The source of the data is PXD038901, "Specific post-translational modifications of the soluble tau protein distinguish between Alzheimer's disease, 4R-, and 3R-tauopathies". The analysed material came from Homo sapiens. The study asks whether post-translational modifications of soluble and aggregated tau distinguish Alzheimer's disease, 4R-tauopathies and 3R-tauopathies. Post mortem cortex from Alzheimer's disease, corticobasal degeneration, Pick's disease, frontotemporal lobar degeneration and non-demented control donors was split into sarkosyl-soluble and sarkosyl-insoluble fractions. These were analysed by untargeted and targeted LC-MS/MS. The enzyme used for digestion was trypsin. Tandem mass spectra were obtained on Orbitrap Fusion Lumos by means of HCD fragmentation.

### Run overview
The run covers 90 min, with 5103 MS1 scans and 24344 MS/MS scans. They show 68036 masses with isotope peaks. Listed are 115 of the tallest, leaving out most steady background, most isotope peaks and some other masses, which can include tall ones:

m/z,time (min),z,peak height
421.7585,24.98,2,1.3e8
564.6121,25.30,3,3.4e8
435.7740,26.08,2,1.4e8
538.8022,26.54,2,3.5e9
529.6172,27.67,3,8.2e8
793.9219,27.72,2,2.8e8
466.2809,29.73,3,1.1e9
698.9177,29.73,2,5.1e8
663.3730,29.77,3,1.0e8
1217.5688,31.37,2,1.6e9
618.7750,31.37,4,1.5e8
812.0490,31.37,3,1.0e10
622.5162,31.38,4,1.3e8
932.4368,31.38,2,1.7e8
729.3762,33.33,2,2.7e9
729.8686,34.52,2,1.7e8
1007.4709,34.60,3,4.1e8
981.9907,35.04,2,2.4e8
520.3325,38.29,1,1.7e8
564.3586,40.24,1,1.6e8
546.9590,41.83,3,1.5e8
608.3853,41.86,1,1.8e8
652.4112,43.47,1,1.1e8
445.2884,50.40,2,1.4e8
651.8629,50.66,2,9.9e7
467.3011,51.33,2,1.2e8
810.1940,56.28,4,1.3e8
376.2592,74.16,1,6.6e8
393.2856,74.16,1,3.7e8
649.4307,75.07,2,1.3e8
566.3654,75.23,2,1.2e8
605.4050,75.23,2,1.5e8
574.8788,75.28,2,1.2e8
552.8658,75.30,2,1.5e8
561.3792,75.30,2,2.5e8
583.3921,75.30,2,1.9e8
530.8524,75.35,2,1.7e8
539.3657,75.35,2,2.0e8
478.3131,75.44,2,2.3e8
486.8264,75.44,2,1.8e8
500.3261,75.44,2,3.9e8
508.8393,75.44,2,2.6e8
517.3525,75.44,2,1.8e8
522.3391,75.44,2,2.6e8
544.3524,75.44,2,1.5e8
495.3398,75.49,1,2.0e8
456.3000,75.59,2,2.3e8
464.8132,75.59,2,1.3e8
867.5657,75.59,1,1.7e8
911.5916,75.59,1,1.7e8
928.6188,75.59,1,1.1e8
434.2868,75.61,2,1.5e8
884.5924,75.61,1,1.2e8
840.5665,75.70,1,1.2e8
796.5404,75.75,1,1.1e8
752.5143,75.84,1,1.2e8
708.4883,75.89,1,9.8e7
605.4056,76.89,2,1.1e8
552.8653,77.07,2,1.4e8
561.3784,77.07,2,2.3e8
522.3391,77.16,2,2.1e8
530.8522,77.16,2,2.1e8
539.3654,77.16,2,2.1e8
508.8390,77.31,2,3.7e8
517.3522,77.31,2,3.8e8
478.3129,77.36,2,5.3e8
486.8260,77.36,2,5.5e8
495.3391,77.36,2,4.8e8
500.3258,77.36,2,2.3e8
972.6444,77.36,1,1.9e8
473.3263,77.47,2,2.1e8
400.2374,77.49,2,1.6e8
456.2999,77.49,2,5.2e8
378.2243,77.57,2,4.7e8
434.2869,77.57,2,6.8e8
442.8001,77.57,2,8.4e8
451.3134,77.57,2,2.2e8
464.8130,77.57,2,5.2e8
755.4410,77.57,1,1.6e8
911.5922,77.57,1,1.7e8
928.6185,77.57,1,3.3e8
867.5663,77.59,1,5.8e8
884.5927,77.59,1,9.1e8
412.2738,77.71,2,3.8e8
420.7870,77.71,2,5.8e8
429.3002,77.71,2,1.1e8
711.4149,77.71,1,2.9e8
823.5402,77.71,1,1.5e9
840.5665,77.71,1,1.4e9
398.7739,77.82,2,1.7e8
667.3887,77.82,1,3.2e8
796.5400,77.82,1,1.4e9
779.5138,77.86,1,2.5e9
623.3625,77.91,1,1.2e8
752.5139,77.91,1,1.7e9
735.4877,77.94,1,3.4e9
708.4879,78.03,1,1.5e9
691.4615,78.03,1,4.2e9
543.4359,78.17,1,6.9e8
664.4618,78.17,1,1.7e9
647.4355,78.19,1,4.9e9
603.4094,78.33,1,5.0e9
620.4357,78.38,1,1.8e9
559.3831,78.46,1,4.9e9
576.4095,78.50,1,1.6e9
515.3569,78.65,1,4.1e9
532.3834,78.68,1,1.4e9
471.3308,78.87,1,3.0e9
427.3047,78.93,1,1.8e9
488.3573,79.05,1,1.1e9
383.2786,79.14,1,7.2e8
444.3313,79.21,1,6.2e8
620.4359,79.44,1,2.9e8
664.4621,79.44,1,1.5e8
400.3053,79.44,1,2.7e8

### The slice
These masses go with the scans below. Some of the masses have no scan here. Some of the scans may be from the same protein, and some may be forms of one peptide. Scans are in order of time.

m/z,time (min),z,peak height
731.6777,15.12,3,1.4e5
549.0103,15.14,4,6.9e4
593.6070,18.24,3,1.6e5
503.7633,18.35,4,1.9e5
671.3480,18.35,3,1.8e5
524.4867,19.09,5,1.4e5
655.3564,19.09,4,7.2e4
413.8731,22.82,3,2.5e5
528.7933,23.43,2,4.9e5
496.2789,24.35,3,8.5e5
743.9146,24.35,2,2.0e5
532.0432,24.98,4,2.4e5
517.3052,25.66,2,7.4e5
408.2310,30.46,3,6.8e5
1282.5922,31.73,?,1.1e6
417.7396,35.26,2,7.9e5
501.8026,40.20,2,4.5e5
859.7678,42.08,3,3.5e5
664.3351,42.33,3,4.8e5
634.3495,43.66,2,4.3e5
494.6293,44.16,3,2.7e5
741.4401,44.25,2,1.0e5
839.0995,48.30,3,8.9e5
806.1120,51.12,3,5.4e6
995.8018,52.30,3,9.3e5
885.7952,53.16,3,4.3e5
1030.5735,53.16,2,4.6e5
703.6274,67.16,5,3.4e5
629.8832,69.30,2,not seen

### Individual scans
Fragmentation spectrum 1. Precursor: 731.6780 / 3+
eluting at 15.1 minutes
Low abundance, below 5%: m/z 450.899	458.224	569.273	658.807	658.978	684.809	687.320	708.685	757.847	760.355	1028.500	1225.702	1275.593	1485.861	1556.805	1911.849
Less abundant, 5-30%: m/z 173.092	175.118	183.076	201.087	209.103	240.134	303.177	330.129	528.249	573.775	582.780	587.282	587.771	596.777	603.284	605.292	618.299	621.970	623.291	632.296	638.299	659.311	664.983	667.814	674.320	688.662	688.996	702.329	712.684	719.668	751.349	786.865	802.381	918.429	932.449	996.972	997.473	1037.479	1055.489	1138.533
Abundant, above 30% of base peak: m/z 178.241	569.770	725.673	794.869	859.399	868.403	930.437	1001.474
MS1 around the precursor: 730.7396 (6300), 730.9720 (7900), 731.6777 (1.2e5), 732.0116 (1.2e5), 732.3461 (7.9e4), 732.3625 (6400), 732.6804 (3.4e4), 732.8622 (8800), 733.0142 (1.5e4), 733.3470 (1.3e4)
Rank 1: EAEKFGQGAHHAAGQAGNEAGR
How sure: very strong
From: Suprabasin (SBSN, Q6UWP8)
Ion assignments: 868.40 (y18²⁺); 725.67 (parent-H2O³⁺); 794.87 (y17²⁺); 930.44 (y10); 1001.47 (y11); 859.40 (y9); 569.77 (y12²⁺); 632.30 (b12²⁺); 674.32 (y7); 932.45 (y19²⁺); 1055.49 (b10); 1138.53 (y12); 596.78 (b11²⁺); 689.00 (y21³⁺ M+1); 1037.48 (b10-H2O); 621.97 (y19³⁺); 702.33 (y15²⁺); 587.77 (b11-H2O²⁺); 603.28 (y6); 623.29 (b12-H2O²⁺); 587.28 (b5-H2O); 638.30 (y13²⁺); 201.09 (b2); 605.29 (b5); 688.66 (y21³⁺); 997.47 (y20²⁺ M+1); 664.98 (y20³⁺); 303.18 (y3); 173.09 (a2); 667.81 (b13²⁺); 209.10 (internal-AH); 918.43 (b9); 786.87 (b16-H2O²⁺); 183.08 (b2-H2O); 751.35 (b15-H2O²⁺); 528.25 (b10²⁺); 802.38 (y8); 996.97 (y20²⁺); 175.12 (y1); 330.13 (b3); 658.81 (b13-H2O²⁺); 687.32 (b14-H2O²⁺); 458.22 (b4); 760.36 (b15²⁺); 1275.59 (y13); 757.85 (y16-NH3²⁺)

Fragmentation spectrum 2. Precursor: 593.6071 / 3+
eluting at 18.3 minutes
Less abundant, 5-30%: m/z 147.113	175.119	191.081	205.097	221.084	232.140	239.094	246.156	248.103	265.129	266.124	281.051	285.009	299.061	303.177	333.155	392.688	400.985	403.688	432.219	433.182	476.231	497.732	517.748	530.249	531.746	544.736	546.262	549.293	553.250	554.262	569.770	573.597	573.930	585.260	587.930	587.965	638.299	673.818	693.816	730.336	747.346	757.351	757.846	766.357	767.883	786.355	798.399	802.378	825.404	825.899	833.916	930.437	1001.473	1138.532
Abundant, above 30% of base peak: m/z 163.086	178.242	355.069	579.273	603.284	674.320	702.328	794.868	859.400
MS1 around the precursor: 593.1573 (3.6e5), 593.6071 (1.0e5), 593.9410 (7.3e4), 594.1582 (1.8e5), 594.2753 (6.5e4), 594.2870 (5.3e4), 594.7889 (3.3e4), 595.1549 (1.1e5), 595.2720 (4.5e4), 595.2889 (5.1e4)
Against scan 1, this peptide measures about 414.21 Da lighter. Shared peaks include scan 1's y9, y10, y11, y12, y12²⁺, y13²⁺, y15²⁺ and y17²⁺. Moved by the same mass, divided by the ion's charge: scan 1's b5 to 191.08 (b1 here), b15²⁺ to 553.25 (b11²⁺ here).
Rank 1: (carb)-FGQGAHHAAGQAGNEAGR
How sure: strong
From: Suprabasin (SBSN, Q6UWP8)
Ion assignments: 794.87 (y17²⁺); 702.33 (y15²⁺); 674.32 (y7); 603.28 (y6); 859.40 (y9); 163.09 (a1); 930.44 (y10); 1001.47 (y11); 786.36 (y17-NH3²⁺); 587.93 (parent-NH3³⁺); 1138.53 (y12); 638.30 (y13²⁺); 546.26 (y5); 432.22 (y4); 569.77 (y12²⁺); 757.85 (y16-NH3²⁺); 766.36 (y16²⁺); 175.12 (y1); 303.18 (y3); 553.25 (b11²⁺); 673.82 (y14²⁺); 802.38 (y8); 757.35 (y16-H2O²⁺); 191.08 (b1); 232.14 (y2); 266.12 (internal-GAH); 433.18 (b4); 248.10 (b2); 392.69 (y8-H2O²⁺); 544.74 (b11-NH3²⁺); 530.25 (y17³⁺); 693.82 (y15-NH3²⁺)

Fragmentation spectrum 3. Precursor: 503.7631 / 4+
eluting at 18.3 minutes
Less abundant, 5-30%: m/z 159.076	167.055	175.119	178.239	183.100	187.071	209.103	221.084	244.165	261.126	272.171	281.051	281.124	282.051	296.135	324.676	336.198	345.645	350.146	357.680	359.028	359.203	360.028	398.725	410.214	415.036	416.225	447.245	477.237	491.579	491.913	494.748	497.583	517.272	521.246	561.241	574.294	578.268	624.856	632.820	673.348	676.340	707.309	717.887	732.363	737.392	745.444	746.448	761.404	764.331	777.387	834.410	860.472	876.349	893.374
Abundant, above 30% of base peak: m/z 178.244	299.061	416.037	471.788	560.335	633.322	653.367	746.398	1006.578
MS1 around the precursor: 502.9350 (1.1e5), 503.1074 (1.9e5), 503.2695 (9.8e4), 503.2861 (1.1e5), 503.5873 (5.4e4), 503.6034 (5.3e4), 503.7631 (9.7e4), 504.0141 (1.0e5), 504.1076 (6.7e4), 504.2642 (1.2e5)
Rank 1: AHSPQGEGEIPLHRGEAVK
How sure: very strong
From: SH3 and multiple ankyrin repeat domains protein 3 (SHANK3, Q9BYB0)
Ion assignments: 653.37 (y12²⁺); 746.40 (y14²⁺); 560.34 (y10²⁺); 1006.58 (y9); 296.14 (b3); 209.10 (b2); 336.20 (y9³⁺); 893.37 (b9); 717.89 (y13²⁺); 624.86 (y11²⁺); 578.27 (b6); 521.25 (b5); 261.13 (b5²⁺); 764.33 (b8); 876.35 (b9-NH3); 707.31 (b7); 737.39 (y14-H2O²⁺); 345.65 (b7-NH3²⁺); 398.73 (y7²⁺); 281.12 (b6-NH3²⁺); 561.24 (b6-NH3)

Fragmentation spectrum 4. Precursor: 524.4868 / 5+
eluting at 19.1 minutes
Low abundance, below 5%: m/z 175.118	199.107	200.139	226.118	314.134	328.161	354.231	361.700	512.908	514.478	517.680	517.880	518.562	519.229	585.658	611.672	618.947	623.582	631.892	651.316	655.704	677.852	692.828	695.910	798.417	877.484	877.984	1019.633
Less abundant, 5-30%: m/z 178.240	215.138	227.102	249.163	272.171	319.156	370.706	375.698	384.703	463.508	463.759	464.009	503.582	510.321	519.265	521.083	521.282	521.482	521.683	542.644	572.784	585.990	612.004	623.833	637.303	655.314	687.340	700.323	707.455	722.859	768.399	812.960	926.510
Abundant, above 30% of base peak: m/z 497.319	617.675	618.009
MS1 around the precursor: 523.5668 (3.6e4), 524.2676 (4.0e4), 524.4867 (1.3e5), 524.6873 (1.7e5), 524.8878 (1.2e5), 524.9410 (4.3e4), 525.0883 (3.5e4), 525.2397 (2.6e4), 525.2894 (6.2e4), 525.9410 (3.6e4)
Rank 1: KGGHSSTLPESFENKPSKPIPKPR
How sure: strong
From: Ankyrin repeat and sterile alpha motif domain-containing protein 1B (ANKS1B, Q7Z6G8)
Ion assignments: 618.01 (y16³⁺ M+1); 617.68 (y16³⁺); 497.32 (y4); 707.46 (y6); 768.40 (b8); 510.32 (y9²⁺); 812.96 (y14²⁺); 655.31 (b7); 249.16 (y4²⁺); 384.70 (b8²⁺); 375.70 (b8-H2O²⁺); 637.30 (b7-H2O); 521.08 (parent-NH3⁵⁺); 272.17 (y2); 319.16 (b7-H2O²⁺); 1019.63 (y9); 175.12 (y1); 226.12 (b3-NH3); 328.16 (b7²⁺); 877.98 (y15²⁺ M+1); 314.13 (internal-PES); 354.23 (y6²⁺); 695.91 (y12²⁺); 877.48 (y15²⁺)

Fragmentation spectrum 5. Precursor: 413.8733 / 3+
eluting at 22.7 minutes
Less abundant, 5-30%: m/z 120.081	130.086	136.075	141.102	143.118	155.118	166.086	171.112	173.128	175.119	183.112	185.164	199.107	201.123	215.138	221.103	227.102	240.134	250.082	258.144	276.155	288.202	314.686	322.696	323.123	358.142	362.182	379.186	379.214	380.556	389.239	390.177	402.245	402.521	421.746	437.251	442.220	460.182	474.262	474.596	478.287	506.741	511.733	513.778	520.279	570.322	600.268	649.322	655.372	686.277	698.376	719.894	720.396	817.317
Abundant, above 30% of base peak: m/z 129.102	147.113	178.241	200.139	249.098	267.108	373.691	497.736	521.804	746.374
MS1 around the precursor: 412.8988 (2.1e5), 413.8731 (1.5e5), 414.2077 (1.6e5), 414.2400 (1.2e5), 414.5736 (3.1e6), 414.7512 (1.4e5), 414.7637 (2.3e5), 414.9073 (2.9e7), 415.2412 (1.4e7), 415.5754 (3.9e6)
Rank 1: NLEHPEMLEK
How sure: very strong
From: Glutathione S-transferase kappa 1 (GSTK1, Q9Y2Q3)
Ion assignments: 746.37 (y6); 129.10 (y1-H2O); 373.69 (y6²⁺); 497.74 (y8-H2O²⁺); 200.14 (a2); 147.11 (y1); 506.74 (y8²⁺); 442.22 (y7²⁺); 389.24 (y3); 520.28 (y4); 130.09 (y1-NH3); 258.14 (y2-H2O); 358.14 (internal-PEM); 276.16 (y2); 600.27 (internal-PEMLE); 649.32 (y5)

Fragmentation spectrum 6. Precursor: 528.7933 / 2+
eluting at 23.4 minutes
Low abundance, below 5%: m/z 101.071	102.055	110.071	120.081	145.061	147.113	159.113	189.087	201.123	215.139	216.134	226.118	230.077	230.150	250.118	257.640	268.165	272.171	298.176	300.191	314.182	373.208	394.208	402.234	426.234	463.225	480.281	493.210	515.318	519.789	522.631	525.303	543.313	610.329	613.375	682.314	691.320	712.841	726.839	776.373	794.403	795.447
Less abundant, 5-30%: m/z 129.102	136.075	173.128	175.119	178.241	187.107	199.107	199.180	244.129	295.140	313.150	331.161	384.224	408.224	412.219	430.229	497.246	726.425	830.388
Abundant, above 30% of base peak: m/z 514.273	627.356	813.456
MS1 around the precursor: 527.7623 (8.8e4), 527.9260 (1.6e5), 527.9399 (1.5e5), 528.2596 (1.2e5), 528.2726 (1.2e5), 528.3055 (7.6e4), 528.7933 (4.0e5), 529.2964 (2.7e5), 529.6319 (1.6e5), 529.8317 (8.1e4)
Rank 1: SGVSVLPQNR
How sure: very strong
From: Secernin-1 (SCRN1, Q12765)
Ion assignments: 514.27 (y4); 813.46 (y7); 627.36 (y5); 726.43 (y6); 313.15 (b4-H2O); 412.22 (b5-H2O); 244.13 (b3); 187.11 (internal-VS); 331.16 (b4); 430.23 (b5); 175.12 (y1); 497.25 (y4-NH3); 519.79 (parent-H2O²⁺); 314.18 (y5²⁺); 145.06 (b2); 525.30 (b6-H2O); 159.11 (internal-VS-CO); 226.12 (b3-H2O); 402.23 (a5); 543.31 (b6); 610.33 (y5-NH3); 300.19 (internal-SVL); 515.32 (a6); 101.07 (Imm-Q); 795.45 (y7-H2O); 216.13 (a3)

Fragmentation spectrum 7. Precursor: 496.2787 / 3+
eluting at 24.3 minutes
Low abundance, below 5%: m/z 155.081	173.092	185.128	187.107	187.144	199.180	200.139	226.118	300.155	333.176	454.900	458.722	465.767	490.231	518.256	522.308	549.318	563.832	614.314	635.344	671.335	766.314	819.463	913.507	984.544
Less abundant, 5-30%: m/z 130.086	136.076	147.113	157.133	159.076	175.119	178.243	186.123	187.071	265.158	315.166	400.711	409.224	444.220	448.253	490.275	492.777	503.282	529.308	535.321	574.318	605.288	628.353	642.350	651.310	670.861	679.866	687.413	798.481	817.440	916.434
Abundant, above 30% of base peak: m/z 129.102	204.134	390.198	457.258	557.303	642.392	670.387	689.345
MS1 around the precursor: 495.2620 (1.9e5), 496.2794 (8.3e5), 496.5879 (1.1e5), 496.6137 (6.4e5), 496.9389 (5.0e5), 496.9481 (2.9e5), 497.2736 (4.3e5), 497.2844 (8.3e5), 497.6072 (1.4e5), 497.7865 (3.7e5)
Rank 1: GRTELLKDAIGEGK
How sure: very strong
From: Myelin-oligodendrocyte glycoprotein (MOG, Q16653)
Ion assignments: 670.39 (b6); 129.10 (y1-H2O); 689.35 (y7); 557.30 (b5); 204.13 (y2); 457.26 (b8²⁺); 390.20 (y4); 642.39 (a6); 574.32 (y6); 817.44 (y8); 444.22 (b4); 503.28 (y5); 409.22 (y8²⁺); 492.78 (b9²⁺); 490.28 (parent-H2O³⁺); 642.35 (b12²⁺); 157.13 (internal-AI-CO); 147.11 (y1); 448.25 (b8-H2O²⁺); 798.48 (b7); 186.12 (y2-H2O); 130.09 (y1-NH3); 187.07 (internal-DA); 628.35 (y12-H2O²⁺); 529.31 (a5); 400.71 (y8-NH3²⁺); 315.17 (y3-H2O); 670.86 (b13²⁺); 159.08 (internal-DA-CO); 300.16 (internal-DAI); 913.51 (b8); 984.54 (b9); 187.11 (y2-NH3); 185.13 (internal-AI); 465.77 (y9²⁺); 549.32 (b10²⁺); 671.34 (y7-H2O); 333.18 (y3); 522.31 (y10²⁺)

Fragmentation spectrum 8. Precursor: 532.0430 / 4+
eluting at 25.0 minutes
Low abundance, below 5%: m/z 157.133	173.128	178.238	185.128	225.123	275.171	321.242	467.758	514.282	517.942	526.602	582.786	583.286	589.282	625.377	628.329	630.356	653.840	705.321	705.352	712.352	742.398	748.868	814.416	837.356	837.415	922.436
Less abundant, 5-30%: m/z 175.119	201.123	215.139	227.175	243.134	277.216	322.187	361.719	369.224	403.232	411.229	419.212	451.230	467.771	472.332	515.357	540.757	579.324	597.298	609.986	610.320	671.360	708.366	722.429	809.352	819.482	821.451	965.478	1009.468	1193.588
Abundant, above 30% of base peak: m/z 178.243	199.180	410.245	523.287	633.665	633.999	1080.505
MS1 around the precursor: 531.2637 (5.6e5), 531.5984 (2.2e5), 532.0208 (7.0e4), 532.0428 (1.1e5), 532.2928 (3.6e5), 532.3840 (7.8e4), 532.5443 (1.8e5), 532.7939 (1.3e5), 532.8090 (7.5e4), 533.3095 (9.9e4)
Rank 1: ILASLGDRLHDDPPQKPPR
How sure: very strong
From: Ankyrin repeat and sterile alpha motif domain-containing protein 1B (ANKS1B, Q7Z6G8)
Ion assignments: 410.25 (y7²⁺); 634.00 (y17³⁺ M+1); 199.18 (a2); 633.67 (y17³⁺); 819.48 (y7); 227.18 (b2); 610.32 (y16³⁺ M+1); 671.36 (y18³⁺); 609.99 (y16³⁺); 361.72 (y6²⁺); 722.43 (y6); 175.12 (y1); 369.22 (y3); 814.42 (y14²⁺); 467.76 (y8²⁺); 653.84 (b12²⁺); 625.38 (y5)
Another precursor seems to contribute: ELLEKEFR (2+, m/z 532.29): 243.13 (b2); 322.19 (y2); 451.23 (y3); 579.32 (y4); 708.37 (y5); 742.40 (b6); 821.45 (y6)

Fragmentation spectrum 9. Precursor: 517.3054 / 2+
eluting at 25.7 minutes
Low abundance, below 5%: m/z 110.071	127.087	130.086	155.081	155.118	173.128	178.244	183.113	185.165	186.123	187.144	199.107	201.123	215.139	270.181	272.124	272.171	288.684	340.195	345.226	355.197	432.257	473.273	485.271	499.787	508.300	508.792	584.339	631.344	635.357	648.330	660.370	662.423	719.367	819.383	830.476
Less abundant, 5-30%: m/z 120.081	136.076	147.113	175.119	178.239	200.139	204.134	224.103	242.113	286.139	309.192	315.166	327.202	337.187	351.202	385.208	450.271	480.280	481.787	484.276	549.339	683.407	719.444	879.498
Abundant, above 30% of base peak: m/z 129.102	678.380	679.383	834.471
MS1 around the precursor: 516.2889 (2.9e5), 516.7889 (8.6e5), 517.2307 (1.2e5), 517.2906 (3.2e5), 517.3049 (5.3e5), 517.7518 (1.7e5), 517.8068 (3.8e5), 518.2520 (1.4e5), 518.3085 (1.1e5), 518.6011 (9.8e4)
Rank 1: AKDGLVVFGK
How sure: very strong
From: Secernin-1 (SCRN1, Q12765)
Ion assignments: 834.47 (y8); 129.10 (y1-H2O); 481.79 (y9²⁺); 351.20 (y3); 719.44 (y7); 200.14 (b2); 450.27 (y4); 204.13 (y2); 549.34 (y5); 385.21 (internal-DGLV); 315.17 (b3); 683.41 (b7); 147.11 (y1); 120.08 (Imm-F); 286.14 (internal-DGL); 183.11 (b2-NH3); 473.27 (y9-NH3²⁺); 508.30 (parent-H2O²⁺); 130.09 (y1-NH3); 830.48 (b8); 584.34 (b6); 662.42 (y6); 186.12 (y2-H2O); 485.27 (b5); 270.18 (internal-GLV); 432.26 (y4-H2O); 508.79 (parent-NH3²⁺)

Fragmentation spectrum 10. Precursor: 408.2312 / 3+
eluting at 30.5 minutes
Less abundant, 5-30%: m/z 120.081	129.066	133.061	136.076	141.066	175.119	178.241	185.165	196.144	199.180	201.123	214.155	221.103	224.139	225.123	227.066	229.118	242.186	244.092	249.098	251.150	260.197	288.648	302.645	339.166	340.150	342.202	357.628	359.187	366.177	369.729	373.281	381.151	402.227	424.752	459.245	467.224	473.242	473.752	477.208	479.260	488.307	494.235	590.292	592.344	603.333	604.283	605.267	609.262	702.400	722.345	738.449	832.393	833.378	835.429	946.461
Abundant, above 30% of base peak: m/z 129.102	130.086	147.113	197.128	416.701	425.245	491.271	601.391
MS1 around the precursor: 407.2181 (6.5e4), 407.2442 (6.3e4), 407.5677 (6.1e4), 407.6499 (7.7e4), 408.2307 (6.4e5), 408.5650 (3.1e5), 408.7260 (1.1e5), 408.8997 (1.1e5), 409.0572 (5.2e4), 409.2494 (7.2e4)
Rank 1: QLDQHLDLLK
How sure: very strong
From: Laminin subunit beta-2 (LAMB2, P55268)
Ion assignments: 416.70 (b7-H2O²⁺); 147.11 (y1); 129.10 (y1-H2O); 130.09 (y1-NH3); 425.25 (y7-NH3²⁺); 491.27 (y8²⁺); 601.39 (y5); 488.31 (y4); 260.20 (y2); 339.17 (b3-H2O); 402.23 (parent-H2O³⁺); 738.45 (y6); 369.73 (y6²⁺); 424.75 (y7-H2O²⁺); 833.38 (b7-NH3); 373.28 (y3); 467.22 (b4-H2O); 832.39 (b7-H2O); 225.12 (b2-NH3); 473.24 (b8-H2O²⁺); 302.65 (b5-H2O²⁺); 604.28 (b5-H2O); 342.20 (internal-LDL); 229.12 (internal-LD); 214.16 (a2); 381.15 (internal-DQH); 366.18 (internal-HLD); 201.12 (internal-LD-CO); 946.46 (b8-NH3); 494.24 (internal-LDQH); 605.27 (b5-NH3); 244.09 (internal-DQ); 479.26 (internal-HLDL); 251.15 (internal-HL); 359.19 (b6-H2O²⁺); 224.14 (b2-H2O); 340.15 (b3-NH3); 242.19 (y2-H2O)

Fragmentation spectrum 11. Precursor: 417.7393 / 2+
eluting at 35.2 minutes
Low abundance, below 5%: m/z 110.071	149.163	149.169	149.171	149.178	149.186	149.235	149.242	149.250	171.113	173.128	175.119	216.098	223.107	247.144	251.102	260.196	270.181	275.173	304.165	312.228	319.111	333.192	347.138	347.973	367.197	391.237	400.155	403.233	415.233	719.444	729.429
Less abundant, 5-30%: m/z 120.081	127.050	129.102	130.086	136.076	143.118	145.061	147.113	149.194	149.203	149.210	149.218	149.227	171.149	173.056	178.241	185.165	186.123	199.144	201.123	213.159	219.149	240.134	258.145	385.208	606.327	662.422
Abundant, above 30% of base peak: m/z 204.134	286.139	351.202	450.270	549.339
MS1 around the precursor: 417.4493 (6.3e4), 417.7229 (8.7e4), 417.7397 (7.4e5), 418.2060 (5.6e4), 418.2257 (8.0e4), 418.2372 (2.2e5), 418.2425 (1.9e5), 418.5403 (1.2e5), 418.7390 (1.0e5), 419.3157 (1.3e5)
Against scan 9, the neutral mass is about 199.13 Da lighter. The peaks in common include that scan's y1, y2, y3, y4, y5, y6 and y7. Shifted by that mass: scan 9's b5 to 286.14 (b3 here), b6 to 385.21 (b4 here).
Rank 1: DGLVVFGK
How sure: very strong
From: Secernin-1 (SCRN1, Q12765)
Ion assignments: 351.20 (y3); 549.34 (y5); 450.27 (y4); 204.13 (y2); 286.14 (b3); 129.10 (y1-H2O); 147.11 (y1); 173.06 (b2); 258.15 (a3); 662.42 (y6); 120.08 (Imm-F); 185.17 (internal-LV-CO); 199.14 (internal-VV); 145.06 (a2); 186.12 (y2-H2O); 143.12 (internal-GL-CO); 171.15 (internal-VV-CO); 213.16 (internal-LV); 130.09 (y1-NH3); 219.15 (internal-VF-CO); 385.21 (b4); 719.44 (y7); 247.14 (internal-VF); 333.19 (y3-H2O); 171.11 (internal-GL); 270.18 (internal-GLV); 275.17 (y5²⁺); 312.23 (internal-LVV); 304.17 (internal-VFG); 403.23 (internal-VVFG); 367.20 (b4-H2O)

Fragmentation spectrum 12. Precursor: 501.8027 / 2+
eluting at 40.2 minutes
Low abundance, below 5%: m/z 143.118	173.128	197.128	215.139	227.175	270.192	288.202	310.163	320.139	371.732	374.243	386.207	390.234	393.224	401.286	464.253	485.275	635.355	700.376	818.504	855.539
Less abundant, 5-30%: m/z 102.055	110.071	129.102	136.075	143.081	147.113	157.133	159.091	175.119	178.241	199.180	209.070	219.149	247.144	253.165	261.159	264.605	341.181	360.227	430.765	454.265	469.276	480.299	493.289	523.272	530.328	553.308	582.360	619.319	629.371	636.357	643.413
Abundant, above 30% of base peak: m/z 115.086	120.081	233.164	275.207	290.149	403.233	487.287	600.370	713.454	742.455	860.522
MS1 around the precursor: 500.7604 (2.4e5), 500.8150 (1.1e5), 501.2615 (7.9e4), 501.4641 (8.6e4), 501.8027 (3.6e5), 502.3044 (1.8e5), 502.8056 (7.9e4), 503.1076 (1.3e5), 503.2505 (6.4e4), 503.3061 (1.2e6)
Rank 1: (carb)-VFLLPDKK
How sure: strong
From: Synaptotagmin-1 (SYT1, P21579) (or a close relative)
Ion assignments: 120.08 (Imm-F); 487.29 (y4); 860.52 (y7); 713.45 (y6); 290.15 (b2); 600.37 (y5); 115.09 (a1); 275.21 (y2); 403.23 (b3); 233.16 (internal-FL-CO); 129.10 (y1-H2O); 143.08 (b1); 261.16 (internal-FL); 341.18 (internal-PDK); 430.77 (y7²⁺); 493.29 (parent-NH3²⁺); 147.11 (y1); 469.28 (y4-H2O); 199.18 (internal-LL-CO); 582.36 (y5-H2O); 454.27 (internal-LPDK); 227.18 (internal-LL); 374.24 (internal-FLL); 390.23 (y3)

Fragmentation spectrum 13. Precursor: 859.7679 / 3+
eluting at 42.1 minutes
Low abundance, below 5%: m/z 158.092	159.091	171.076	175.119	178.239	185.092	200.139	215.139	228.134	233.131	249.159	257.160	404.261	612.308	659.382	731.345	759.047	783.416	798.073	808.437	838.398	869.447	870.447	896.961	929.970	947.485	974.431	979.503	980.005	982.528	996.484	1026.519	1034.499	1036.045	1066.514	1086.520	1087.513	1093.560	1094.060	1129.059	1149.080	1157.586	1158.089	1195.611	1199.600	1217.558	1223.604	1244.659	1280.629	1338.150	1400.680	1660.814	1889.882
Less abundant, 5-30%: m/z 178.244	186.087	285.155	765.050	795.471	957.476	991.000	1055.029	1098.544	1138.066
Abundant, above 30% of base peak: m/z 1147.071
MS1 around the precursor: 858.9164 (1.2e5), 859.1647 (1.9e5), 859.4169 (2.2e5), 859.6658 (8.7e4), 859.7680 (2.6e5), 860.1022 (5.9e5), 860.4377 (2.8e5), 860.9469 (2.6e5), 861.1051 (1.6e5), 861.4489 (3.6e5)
Rank 1: (carb)-AAVPSGASTGIYEALELRDNDKTR
How sure: very weak
From: Alpha-enolase (ENO1, P06733), if the peptide is right
Ion assignments: 1147.07 (y21²⁺); 765.05 (y21³⁺); 186.09 (b2); 1098.54 (y20²⁺); 1055.03 (y19²⁺); 1138.07 (y21-H2O²⁺); 991.00 (y17²⁺); 285.16 (b3); 175.12 (y1); 1026.52 (y18²⁺); 257.16 (a3); 404.26 (y3); 947.49 (y16²⁺); 896.96 (y15²⁺); 158.09 (a2); 1087.51 (b21²⁺); 798.07 (y22³⁺); 1223.60 (y23-NH3²⁺); 185.09 (internal-PS)

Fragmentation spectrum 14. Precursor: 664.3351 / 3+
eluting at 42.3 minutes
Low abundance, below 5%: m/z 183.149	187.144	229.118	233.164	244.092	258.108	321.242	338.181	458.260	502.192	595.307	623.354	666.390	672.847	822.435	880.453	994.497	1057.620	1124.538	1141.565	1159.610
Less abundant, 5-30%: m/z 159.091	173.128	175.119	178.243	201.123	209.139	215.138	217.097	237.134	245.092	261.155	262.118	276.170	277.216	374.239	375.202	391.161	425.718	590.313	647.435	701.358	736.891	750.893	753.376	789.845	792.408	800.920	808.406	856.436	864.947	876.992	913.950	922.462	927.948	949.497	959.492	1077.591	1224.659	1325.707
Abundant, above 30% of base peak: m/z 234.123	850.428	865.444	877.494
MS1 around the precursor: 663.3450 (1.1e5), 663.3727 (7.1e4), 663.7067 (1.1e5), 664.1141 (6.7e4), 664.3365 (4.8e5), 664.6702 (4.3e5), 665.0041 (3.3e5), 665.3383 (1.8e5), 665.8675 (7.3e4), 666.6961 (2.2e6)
Rank 1: FNEQFTFKVPYSELGGK
How sure: very strong
From: Synaptotagmin-1 (SYT1, P21579)
Ion assignments: 850.43 (y8); 865.44 (y15²⁺); 234.12 (a2); 262.12 (b2); 425.72 (y8²⁺); 949.50 (y9); 922.46 (y16²⁺); 736.89 (y13²⁺); 590.31 (y6); 856.44 (y15-H2O²⁺); 753.38 (y7); 245.09 (b2-NH3); 374.24 (y4); 800.92 (y14²⁺); 1077.59 (y10); 276.17 (internal-FK); 1325.71 (y12); 391.16 (b3); 792.41 (y14-NH3²⁺); 1224.66 (y11); 261.16 (y3); 244.09 (internal-NE); 1141.57 (b9); 258.11 (internal-EQ); 502.19 (b4-NH3); 1124.54 (b9-NH3)

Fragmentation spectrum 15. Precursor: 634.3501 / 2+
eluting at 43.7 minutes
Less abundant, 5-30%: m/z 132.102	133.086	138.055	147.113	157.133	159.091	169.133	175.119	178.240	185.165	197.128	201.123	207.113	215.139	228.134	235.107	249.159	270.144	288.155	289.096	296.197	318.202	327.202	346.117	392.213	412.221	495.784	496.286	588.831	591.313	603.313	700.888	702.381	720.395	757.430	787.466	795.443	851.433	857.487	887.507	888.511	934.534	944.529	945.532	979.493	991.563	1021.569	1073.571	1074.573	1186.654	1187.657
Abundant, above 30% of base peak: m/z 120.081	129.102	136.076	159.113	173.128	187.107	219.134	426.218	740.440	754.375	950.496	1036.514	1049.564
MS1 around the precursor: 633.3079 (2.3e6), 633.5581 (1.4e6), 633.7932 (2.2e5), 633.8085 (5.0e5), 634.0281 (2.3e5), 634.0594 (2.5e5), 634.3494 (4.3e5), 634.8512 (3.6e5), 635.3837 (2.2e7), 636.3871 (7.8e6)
Rank 1: SFIKDYPVVSI
How sure: very strong
From: Alpha-enolase (ENO1, P06733)
Ion assignments: 219.13 (y2); 950.50 (b8); 1049.56 (b9); 159.11 (internal-VS-CO); 754.38 (b6); 426.22 (b7²⁺); 120.08 (Imm-F); 187.11 (internal-VS); 136.08 (Imm-Y); 201.12 (y2-H2O); 851.43 (b7); 207.11 (a2); 132.10 (y1); 235.11 (b2); 169.13 (internal-PV-CO); 197.13 (internal-PV); 591.31 (b5); 1021.57 (a9); 318.20 (y3); 296.20 (internal-PVV)

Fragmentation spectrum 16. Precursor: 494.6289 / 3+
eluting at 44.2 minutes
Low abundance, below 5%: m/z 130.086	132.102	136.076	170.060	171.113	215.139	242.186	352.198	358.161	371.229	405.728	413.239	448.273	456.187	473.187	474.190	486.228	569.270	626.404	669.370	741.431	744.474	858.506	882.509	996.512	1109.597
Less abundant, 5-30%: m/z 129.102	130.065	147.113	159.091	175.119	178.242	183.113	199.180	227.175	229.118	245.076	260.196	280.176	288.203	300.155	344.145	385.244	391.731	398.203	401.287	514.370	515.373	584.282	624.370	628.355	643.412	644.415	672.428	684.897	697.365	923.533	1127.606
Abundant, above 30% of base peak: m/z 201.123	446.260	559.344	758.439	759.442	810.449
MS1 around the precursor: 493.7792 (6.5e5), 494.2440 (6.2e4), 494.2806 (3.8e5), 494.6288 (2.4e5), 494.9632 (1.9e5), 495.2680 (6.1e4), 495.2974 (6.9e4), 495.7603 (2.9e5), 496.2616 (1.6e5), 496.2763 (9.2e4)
Rank 1: LLKGPDWILGEIK
How sure: very strong
From: NADH dehydrogenase [ubiquinone] flavoprotein 1, mitochondrial (NDUFV1, P49821)
Ion assignments: 559.34 (y5); 810.45 (b7); 446.26 (y4); 129.10 (y1-H2O); 260.20 (y2); 628.36 (y11²⁺); 159.09 (Imm-W); 672.43 (y6); 300.16 (internal-LGE); 199.18 (a2); 624.37 (b6); 923.53 (b8); 1127.61 (y10); 147.11 (y1); 684.90 (y12²⁺); 227.18 (b2); 398.20 (internal-KGPD); 280.18 (y5²⁺); 413.24 (internal-ILGE); 242.19 (y2-H2O); 130.09 (y1-NH3); 858.51 (y7); 371.23 (y3-H2O); 405.73 (b7²⁺); 456.19 (internal-GPDW); 1109.60 (y10-H2O)

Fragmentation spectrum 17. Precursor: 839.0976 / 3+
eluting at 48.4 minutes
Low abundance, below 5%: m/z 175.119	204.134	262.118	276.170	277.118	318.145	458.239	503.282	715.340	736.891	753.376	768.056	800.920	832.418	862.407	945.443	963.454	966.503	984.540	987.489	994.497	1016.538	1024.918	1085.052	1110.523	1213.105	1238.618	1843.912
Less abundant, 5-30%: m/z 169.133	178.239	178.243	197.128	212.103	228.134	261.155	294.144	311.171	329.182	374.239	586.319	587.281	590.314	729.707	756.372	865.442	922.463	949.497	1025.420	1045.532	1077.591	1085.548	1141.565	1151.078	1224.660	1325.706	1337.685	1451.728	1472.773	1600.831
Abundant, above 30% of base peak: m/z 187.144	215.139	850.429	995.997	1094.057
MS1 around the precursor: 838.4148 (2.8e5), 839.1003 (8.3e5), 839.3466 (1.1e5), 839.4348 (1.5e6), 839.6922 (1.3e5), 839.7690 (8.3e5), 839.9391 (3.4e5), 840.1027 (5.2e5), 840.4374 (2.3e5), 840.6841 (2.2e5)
Relative to scan 14, the neutral mass is about 524.29 Da heavier. Recurring here: that scan's y9, y10, y11, y12, y13²⁺, y14²⁺, y15²⁺ and y16²⁺.
Rank 1: TLNPVFNEQFTFKVPYSELGGK
How sure: very strong
From: Synaptotagmin-1 (SYT1, P21579)
Ion assignments: 850.43 (y8); 187.14 (a2); 1094.06 (y19²⁺); 996.00 (y17²⁺); 215.14 (b2); 949.50 (y9); 1151.08 (y20²⁺); 922.46 (y16²⁺); 1325.71 (y12); 1045.53 (y18²⁺); 311.17 (b3-H2O); 1077.59 (y10); 1224.66 (y11); 374.24 (y4); 329.18 (b3); 1472.77 (y13); 261.16 (y3); 729.71 (y19³⁺); 1085.55 (y19-NH3²⁺); 197.13 (b2-H2O); 590.31 (y6); 865.44 (y15²⁺); 212.10 (internal-NP); 228.13 (internal-LN); 587.28 (internal-PVFNE); 1600.83 (y14); 715.34 (internal-PVFNEQ); 276.17 (internal-FK); 1085.05 (y19-H2O²⁺); 458.24 (internal-NPVF); 204.13 (y2); 800.92 (y14²⁺); 987.49 (y17-NH3²⁺); 832.42 (y8-H2O); 503.28 (y5); 262.12 (internal-FN); 1843.91 (y16); 753.38 (y7); 736.89 (y13²⁺)

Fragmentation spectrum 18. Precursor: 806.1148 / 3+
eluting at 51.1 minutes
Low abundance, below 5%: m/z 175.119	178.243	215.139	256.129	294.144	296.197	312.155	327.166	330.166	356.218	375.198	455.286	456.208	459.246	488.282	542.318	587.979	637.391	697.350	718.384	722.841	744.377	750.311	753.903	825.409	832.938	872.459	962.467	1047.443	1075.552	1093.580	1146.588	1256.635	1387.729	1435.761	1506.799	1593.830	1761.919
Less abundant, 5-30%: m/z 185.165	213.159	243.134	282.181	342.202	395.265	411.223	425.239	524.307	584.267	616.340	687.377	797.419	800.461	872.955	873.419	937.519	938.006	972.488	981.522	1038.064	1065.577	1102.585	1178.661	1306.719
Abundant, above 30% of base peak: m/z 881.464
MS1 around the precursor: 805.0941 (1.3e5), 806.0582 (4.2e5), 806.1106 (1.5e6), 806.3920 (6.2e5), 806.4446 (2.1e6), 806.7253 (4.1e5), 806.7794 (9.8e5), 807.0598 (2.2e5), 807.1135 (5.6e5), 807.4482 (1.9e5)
Rank 1: VLELSIPASAEQIQHLAGAIAER
How sure: very strong
From: Laminin subunit beta-2 (LAMB2, P55268)
Ion assignments: 881.46 (y17²⁺); 1065.58 (y10); 185.17 (a2); 342.20 (b3); 937.52 (y9); 213.16 (b2); 524.31 (b5-H2O); 981.52 (y19²⁺); 938.01 (y18²⁺); 687.38 (y7); 800.46 (y8); 243.13 (internal-LE); 797.42 (y15²⁺); 1178.66 (y11); 872.96 (y17-NH3²⁺); 616.34 (y6); 1038.06 (y20²⁺); 1102.59 (y21²⁺); 1306.72 (y12); 282.18 (internal-IPA); 584.27 (internal-PASAEQ); 1761.92 (y17); 312.16 (internal-ELS-H2O); 542.32 (b5); 175.12 (y1); 832.94 (y16²⁺); 1435.76 (y13); 872.46 (y17-H2O²⁺); 375.20 (y3); 455.29 (b4); 456.21 (internal-PASAE); 753.90 (y14²⁺); 356.22 (internal-LEL); 488.28 (y4); 330.17 (internal-ELS); 637.39 (b6-H2O); 1093.58 (y21-H2O²⁺); 1593.83 (y15); 215.14 (internal-LE-CO); 256.13 (internal-PAS); 718.38 (y13²⁺); 327.17 (internal-PASA); 1506.80 (y14)

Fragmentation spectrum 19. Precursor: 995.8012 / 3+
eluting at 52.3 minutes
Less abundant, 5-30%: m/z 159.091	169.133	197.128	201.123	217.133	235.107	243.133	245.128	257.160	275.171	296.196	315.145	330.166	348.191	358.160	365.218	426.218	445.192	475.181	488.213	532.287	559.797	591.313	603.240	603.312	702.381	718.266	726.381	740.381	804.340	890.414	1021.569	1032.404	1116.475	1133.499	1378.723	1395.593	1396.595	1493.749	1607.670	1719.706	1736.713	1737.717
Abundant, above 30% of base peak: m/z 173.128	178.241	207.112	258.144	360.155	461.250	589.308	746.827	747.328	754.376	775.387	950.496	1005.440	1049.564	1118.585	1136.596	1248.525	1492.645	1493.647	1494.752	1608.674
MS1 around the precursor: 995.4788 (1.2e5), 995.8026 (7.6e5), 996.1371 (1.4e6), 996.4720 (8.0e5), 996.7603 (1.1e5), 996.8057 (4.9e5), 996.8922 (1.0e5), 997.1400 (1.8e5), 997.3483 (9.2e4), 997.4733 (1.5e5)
Compared with scan 15, the neutral mass is about 1717.70 Da heavier. Shared peaks include scan 15's b2, b5, b6, b7²⁺, b8 and b9.
Rank 1: SFIKDYPVVSIEDPFDQDDWGAWQK
How sure: very strong
From: Alpha-enolase (ENO1, P06733)
Ion assignments: 1493.65 (y12 M+1); 754.38 (b6); 1492.65 (y12); 950.50 (b8); 589.31 (y5); 747.33 (y12²⁺ M+1); 1248.53 (y10); 775.39 (y6); 173.13 (internal-SI-CO); 461.25 (y3); 746.83 (y12²⁺); 1049.56 (b9); 1494.75 (b13 M+1); 1118.59 (b10-H2O); 360.16 (internal-DPF); 1608.67 (y13 M+1); 1136.60 (b10); 207.11 (a2); 1005.44 (y8); 258.14 (y2-NH3); 1493.75 (b13); 1396.60 (y11 M+1); 890.41 (y7); 217.13 (internal-PF-CO); 275.17 (y2); 426.22 (b7²⁺); 591.31 (b5); 1133.50 (y9); 201.12 (internal-SI); 235.11 (b2); 159.09 (Imm-W); 1607.67 (y13); 559.80 (b10-H2O²⁺); 1395.59 (y11); 603.24 (internal-PFDQD); 315.15 (internal-WQ); 532.29 (y4); 718.27 (internal-PFDQDD); 1737.72 (y14 M+1); 445.19 (internal-SIED); 257.16 (y2-H2O); 1116.48 (y9-NH3); 197.13 (internal-PV); 358.16 (internal-IED); 488.21 (internal-PFDQ); 245.13 (internal-PF); 296.20 (internal-PVV); 169.13 (internal-PV-CO); 1378.72 (b12); 330.17 (internal-SIE); 804.34 (y13²⁺); 475.18 (internal-DPFD); 1736.71 (y14); 243.13 (internal-IE); 1021.57 (a9); 726.38 (a6); 348.19 (b3)

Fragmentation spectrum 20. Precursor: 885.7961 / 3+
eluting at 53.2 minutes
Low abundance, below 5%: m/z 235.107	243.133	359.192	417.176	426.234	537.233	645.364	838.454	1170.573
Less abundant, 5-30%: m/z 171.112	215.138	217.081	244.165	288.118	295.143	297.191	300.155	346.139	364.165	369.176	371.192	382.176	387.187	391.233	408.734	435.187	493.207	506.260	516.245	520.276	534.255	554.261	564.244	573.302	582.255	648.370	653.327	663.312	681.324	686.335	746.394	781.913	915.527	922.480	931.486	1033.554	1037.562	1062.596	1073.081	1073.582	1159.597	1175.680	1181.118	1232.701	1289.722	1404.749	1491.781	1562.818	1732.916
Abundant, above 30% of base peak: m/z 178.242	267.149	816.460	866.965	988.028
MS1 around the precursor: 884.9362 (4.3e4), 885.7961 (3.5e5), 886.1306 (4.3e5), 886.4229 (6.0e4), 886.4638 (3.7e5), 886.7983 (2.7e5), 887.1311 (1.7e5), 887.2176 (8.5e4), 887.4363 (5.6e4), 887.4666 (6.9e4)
Rank 1: FFSEAVIEGLASDGGLFVPAKEFPK
How sure: very strong
From: Threonine synthase-like 1 (THNSL1, Q8IYQ7)
Ion assignments: 816.46 (y7); 267.15 (a2); 988.03 (y19²⁺); 866.97 (y17²⁺); 1062.60 (y9); 931.49 (y18²⁺); 288.12 (internal-SEA); 1491.78 (y14); 1562.82 (y15); 244.17 (y2); 1289.72 (y12); 1181.12 (y23²⁺); 295.14 (b2); 915.53 (y8); 1073.58 (y21²⁺ M+1); 781.91 (y15²⁺); 573.30 (internal-PAKEF); 300.16 (internal-EAV); 1404.75 (y13); 1037.56 (y20²⁺); 435.19 (internal-FSEA); 391.23 (y3); 387.19 (internal-SEAV); 922.48 (y18-H2O²⁺); 582.26 (b5); 1732.92 (y17); 217.08 (internal-SE); 1073.08 (y21²⁺); 564.24 (b5-H2O); 382.18 (b3); 746.39 (y14²⁺); 1232.70 (y11); 1175.68 (y10); 653.33 (a6); 215.14 (internal-IE-CO); 364.17 (b3-H2O); 493.21 (b4-H2O); 297.19 (internal-PAK); 554.26 (a5); 648.37 (y5); 663.31 (b6-H2O); 408.73 (y7²⁺); 681.32 (b6); 171.11 (internal-AV); 520.28 (y4); 371.19 (internal-EGLA); 426.23 (internal-PAKE); 838.45 (y16²⁺); 235.11 (internal-FS); 645.36 (y12²⁺); 243.13 (internal-IE)

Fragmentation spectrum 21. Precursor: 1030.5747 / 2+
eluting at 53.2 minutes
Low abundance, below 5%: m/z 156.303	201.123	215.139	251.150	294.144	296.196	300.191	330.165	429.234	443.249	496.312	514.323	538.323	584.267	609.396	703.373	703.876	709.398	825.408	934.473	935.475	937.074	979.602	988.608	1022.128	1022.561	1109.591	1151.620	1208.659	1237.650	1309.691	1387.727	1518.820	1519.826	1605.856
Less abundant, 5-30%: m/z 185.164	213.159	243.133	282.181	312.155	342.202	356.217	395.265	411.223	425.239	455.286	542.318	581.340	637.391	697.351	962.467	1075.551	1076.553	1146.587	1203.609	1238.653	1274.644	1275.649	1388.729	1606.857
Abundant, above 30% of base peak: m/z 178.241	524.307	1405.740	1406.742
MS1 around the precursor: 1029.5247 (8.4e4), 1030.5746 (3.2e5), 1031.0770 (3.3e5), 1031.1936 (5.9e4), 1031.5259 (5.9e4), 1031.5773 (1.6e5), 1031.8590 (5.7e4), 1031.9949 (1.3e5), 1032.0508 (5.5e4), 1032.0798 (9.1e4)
Compared with scan 18, this peptide measures about 356.19 Da lighter. Recurring here: that scan's b2, b3, b4 and b5. Moved by the same mass, divided by the ion's charge: scan 18's y9 to 581.34 (y6 here), y10 to 709.40 (y7 here), y15 to 1237.65 (y12 here), y17 to 1405.74 (y14 here), y17²⁺ to 703.37 (y14²⁺ here).
Rank 1: VLELSIPASAEQIQHLAGAI
How sure: strong
From: Laminin subunit beta-2 (LAMB2, P55268)
Ion assignments: 1405.74 (y14); 524.31 (b5-H2O); 342.20 (b3); 213.16 (b2); 282.18 (internal-IPA); 185.16 (a2); 542.32 (b5); 1388.73 (y14-H2O M+1); 581.34 (y6); 356.22 (internal-LEL); 455.29 (b4); 312.16 (internal-ELS-H2O); 1238.65 (b12); 637.39 (b6-H2O); 1387.73 (y14-H2O); 709.40 (y7); 1237.65 (y12); 1605.86 (y16); 703.88 (y14²⁺ M+1); 584.27 (internal-PASAEQ); 330.17 (internal-ELS); 703.37 (y14²⁺); 443.25 (internal-LELS); 514.32 (a5); 1518.82 (y15)

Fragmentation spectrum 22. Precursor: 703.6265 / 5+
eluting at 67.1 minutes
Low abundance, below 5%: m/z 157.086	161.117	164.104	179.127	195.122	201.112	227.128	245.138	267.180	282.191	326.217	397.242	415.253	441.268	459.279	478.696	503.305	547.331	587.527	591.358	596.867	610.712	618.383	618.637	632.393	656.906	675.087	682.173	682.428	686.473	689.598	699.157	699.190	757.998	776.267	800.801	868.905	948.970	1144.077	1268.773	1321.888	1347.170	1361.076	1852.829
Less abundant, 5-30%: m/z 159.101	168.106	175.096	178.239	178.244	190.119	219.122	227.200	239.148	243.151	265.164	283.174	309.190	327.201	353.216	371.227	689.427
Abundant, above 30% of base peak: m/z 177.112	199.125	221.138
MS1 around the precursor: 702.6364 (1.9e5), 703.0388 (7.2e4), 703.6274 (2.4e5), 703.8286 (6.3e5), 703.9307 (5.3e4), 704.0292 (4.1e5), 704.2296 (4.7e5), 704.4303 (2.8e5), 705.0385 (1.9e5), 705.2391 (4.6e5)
Rank 1: not identified

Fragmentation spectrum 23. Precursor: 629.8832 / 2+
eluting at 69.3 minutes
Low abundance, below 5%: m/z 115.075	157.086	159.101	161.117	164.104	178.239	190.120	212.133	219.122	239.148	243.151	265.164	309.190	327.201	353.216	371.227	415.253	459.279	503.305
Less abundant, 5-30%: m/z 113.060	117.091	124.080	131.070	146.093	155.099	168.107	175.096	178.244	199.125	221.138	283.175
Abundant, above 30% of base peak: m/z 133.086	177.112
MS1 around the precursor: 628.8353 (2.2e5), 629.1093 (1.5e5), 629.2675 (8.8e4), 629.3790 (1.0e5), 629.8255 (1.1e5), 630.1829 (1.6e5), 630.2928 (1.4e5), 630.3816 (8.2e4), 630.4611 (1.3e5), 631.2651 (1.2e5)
Rank 1: none found

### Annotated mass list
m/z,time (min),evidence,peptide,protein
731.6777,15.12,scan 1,EAEKFGQGAHHAAGQAGNEAGR,SBSN
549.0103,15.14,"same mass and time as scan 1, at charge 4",EAEKFGQGAHHAAGQAGNEAGR,SBSN
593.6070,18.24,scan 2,(carb)-FGQGAHHAAGQAGNEAGR,SBSN
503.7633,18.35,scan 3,AHSPQGEGEIPLHRGEAVK,SHANK3
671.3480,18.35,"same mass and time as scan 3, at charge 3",AHSPQGEGEIPLHRGEAVK,SHANK3
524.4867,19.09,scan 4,KGGHSSTLPESFENKPSKPIPKPR,ANKS1B
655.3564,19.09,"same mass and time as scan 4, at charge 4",KGGHSSTLPESFENKPSKPIPKPR,ANKS1B
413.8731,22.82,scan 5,NLEHPEMLEK,GSTK1
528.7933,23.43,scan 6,SGVSVLPQNR,SCRN1
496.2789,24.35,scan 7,GRTELLKDAIGEGK,MOG
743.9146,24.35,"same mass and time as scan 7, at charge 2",GRTELLKDAIGEGK,MOG
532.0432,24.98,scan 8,ILASLGDRLHDDPPQKPPR,ANKS1B
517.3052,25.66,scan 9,AKDGLVVFGK,SCRN1
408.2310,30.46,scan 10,QLDQHLDLLK,LAMB2
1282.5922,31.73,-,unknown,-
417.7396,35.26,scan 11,DGLVVFGK,SCRN1
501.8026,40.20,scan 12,(carb)-VFLLPDKK,SYT1 (or a close relative)
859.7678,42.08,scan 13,(carb)-AAVPSGASTGIYEALELRDNDKTR (only a guess),"ENO1, if the peptide is right"
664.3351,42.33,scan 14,FNEQFTFKVPYSELGGK,SYT1
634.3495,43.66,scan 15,SFIKDYPVVSI,ENO1
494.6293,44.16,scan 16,LLKGPDWILGEIK,NDUFV1
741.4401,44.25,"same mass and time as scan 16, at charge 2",LLKGPDWILGEIK,NDUFV1
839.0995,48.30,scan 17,TLNPVFNEQFTFKVPYSELGGK,SYT1
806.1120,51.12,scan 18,VLELSIPASAEQIQHLAGAIAER,LAMB2
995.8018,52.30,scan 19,SFIKDYPVVSIEDPFDQDDWGAWQK,ENO1
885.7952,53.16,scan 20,FFSEAVIEGLASDGGLFVPAKEFPK,THNSL1
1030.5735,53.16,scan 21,VLELSIPASAEQIQHLAGAI,LAMB2
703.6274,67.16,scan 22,unknown,-
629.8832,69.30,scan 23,unknown,-

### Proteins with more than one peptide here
- Scans 1 and 2: 2 peptides of Suprabasin (SBSN, Q6UWP8). These scans cover residues 238-259 of its 590 residues.
- Scans 4 and 8: 2 peptides of Ankyrin repeat and sterile alpha motif domain-containing protein 1B (ANKS1B, Q7Z6G8). These scans cover residues 939-957 and 1194-1217 of its 1248 residues.
- Scans 6, 9 and 11: 3 peptides of Secernin-1 (SCRN1, Q12765). These scans cover residues 17-26 and 277-286 of its 414 residues.
- Scans 10, 18 and 21: 3 peptides of Laminin subunit beta-2 (LAMB2, P55268). These scans cover residues 1313-1322 and 1540-1562 of its 1798 residues.
- Scans 12, 14 and 17: 3 peptides of Synaptotagmin-1 (SYT1, P21579). These scans cover residues 184-191 and 202-223 of its 422 residues. 1 of the peptides could also come from a close relative.
- Scans 15 and 19: 2 peptides of Alpha-enolase (ENO1, P06733). These scans cover residues 282-306 of its 434 residues. Scan 13 may belong here too.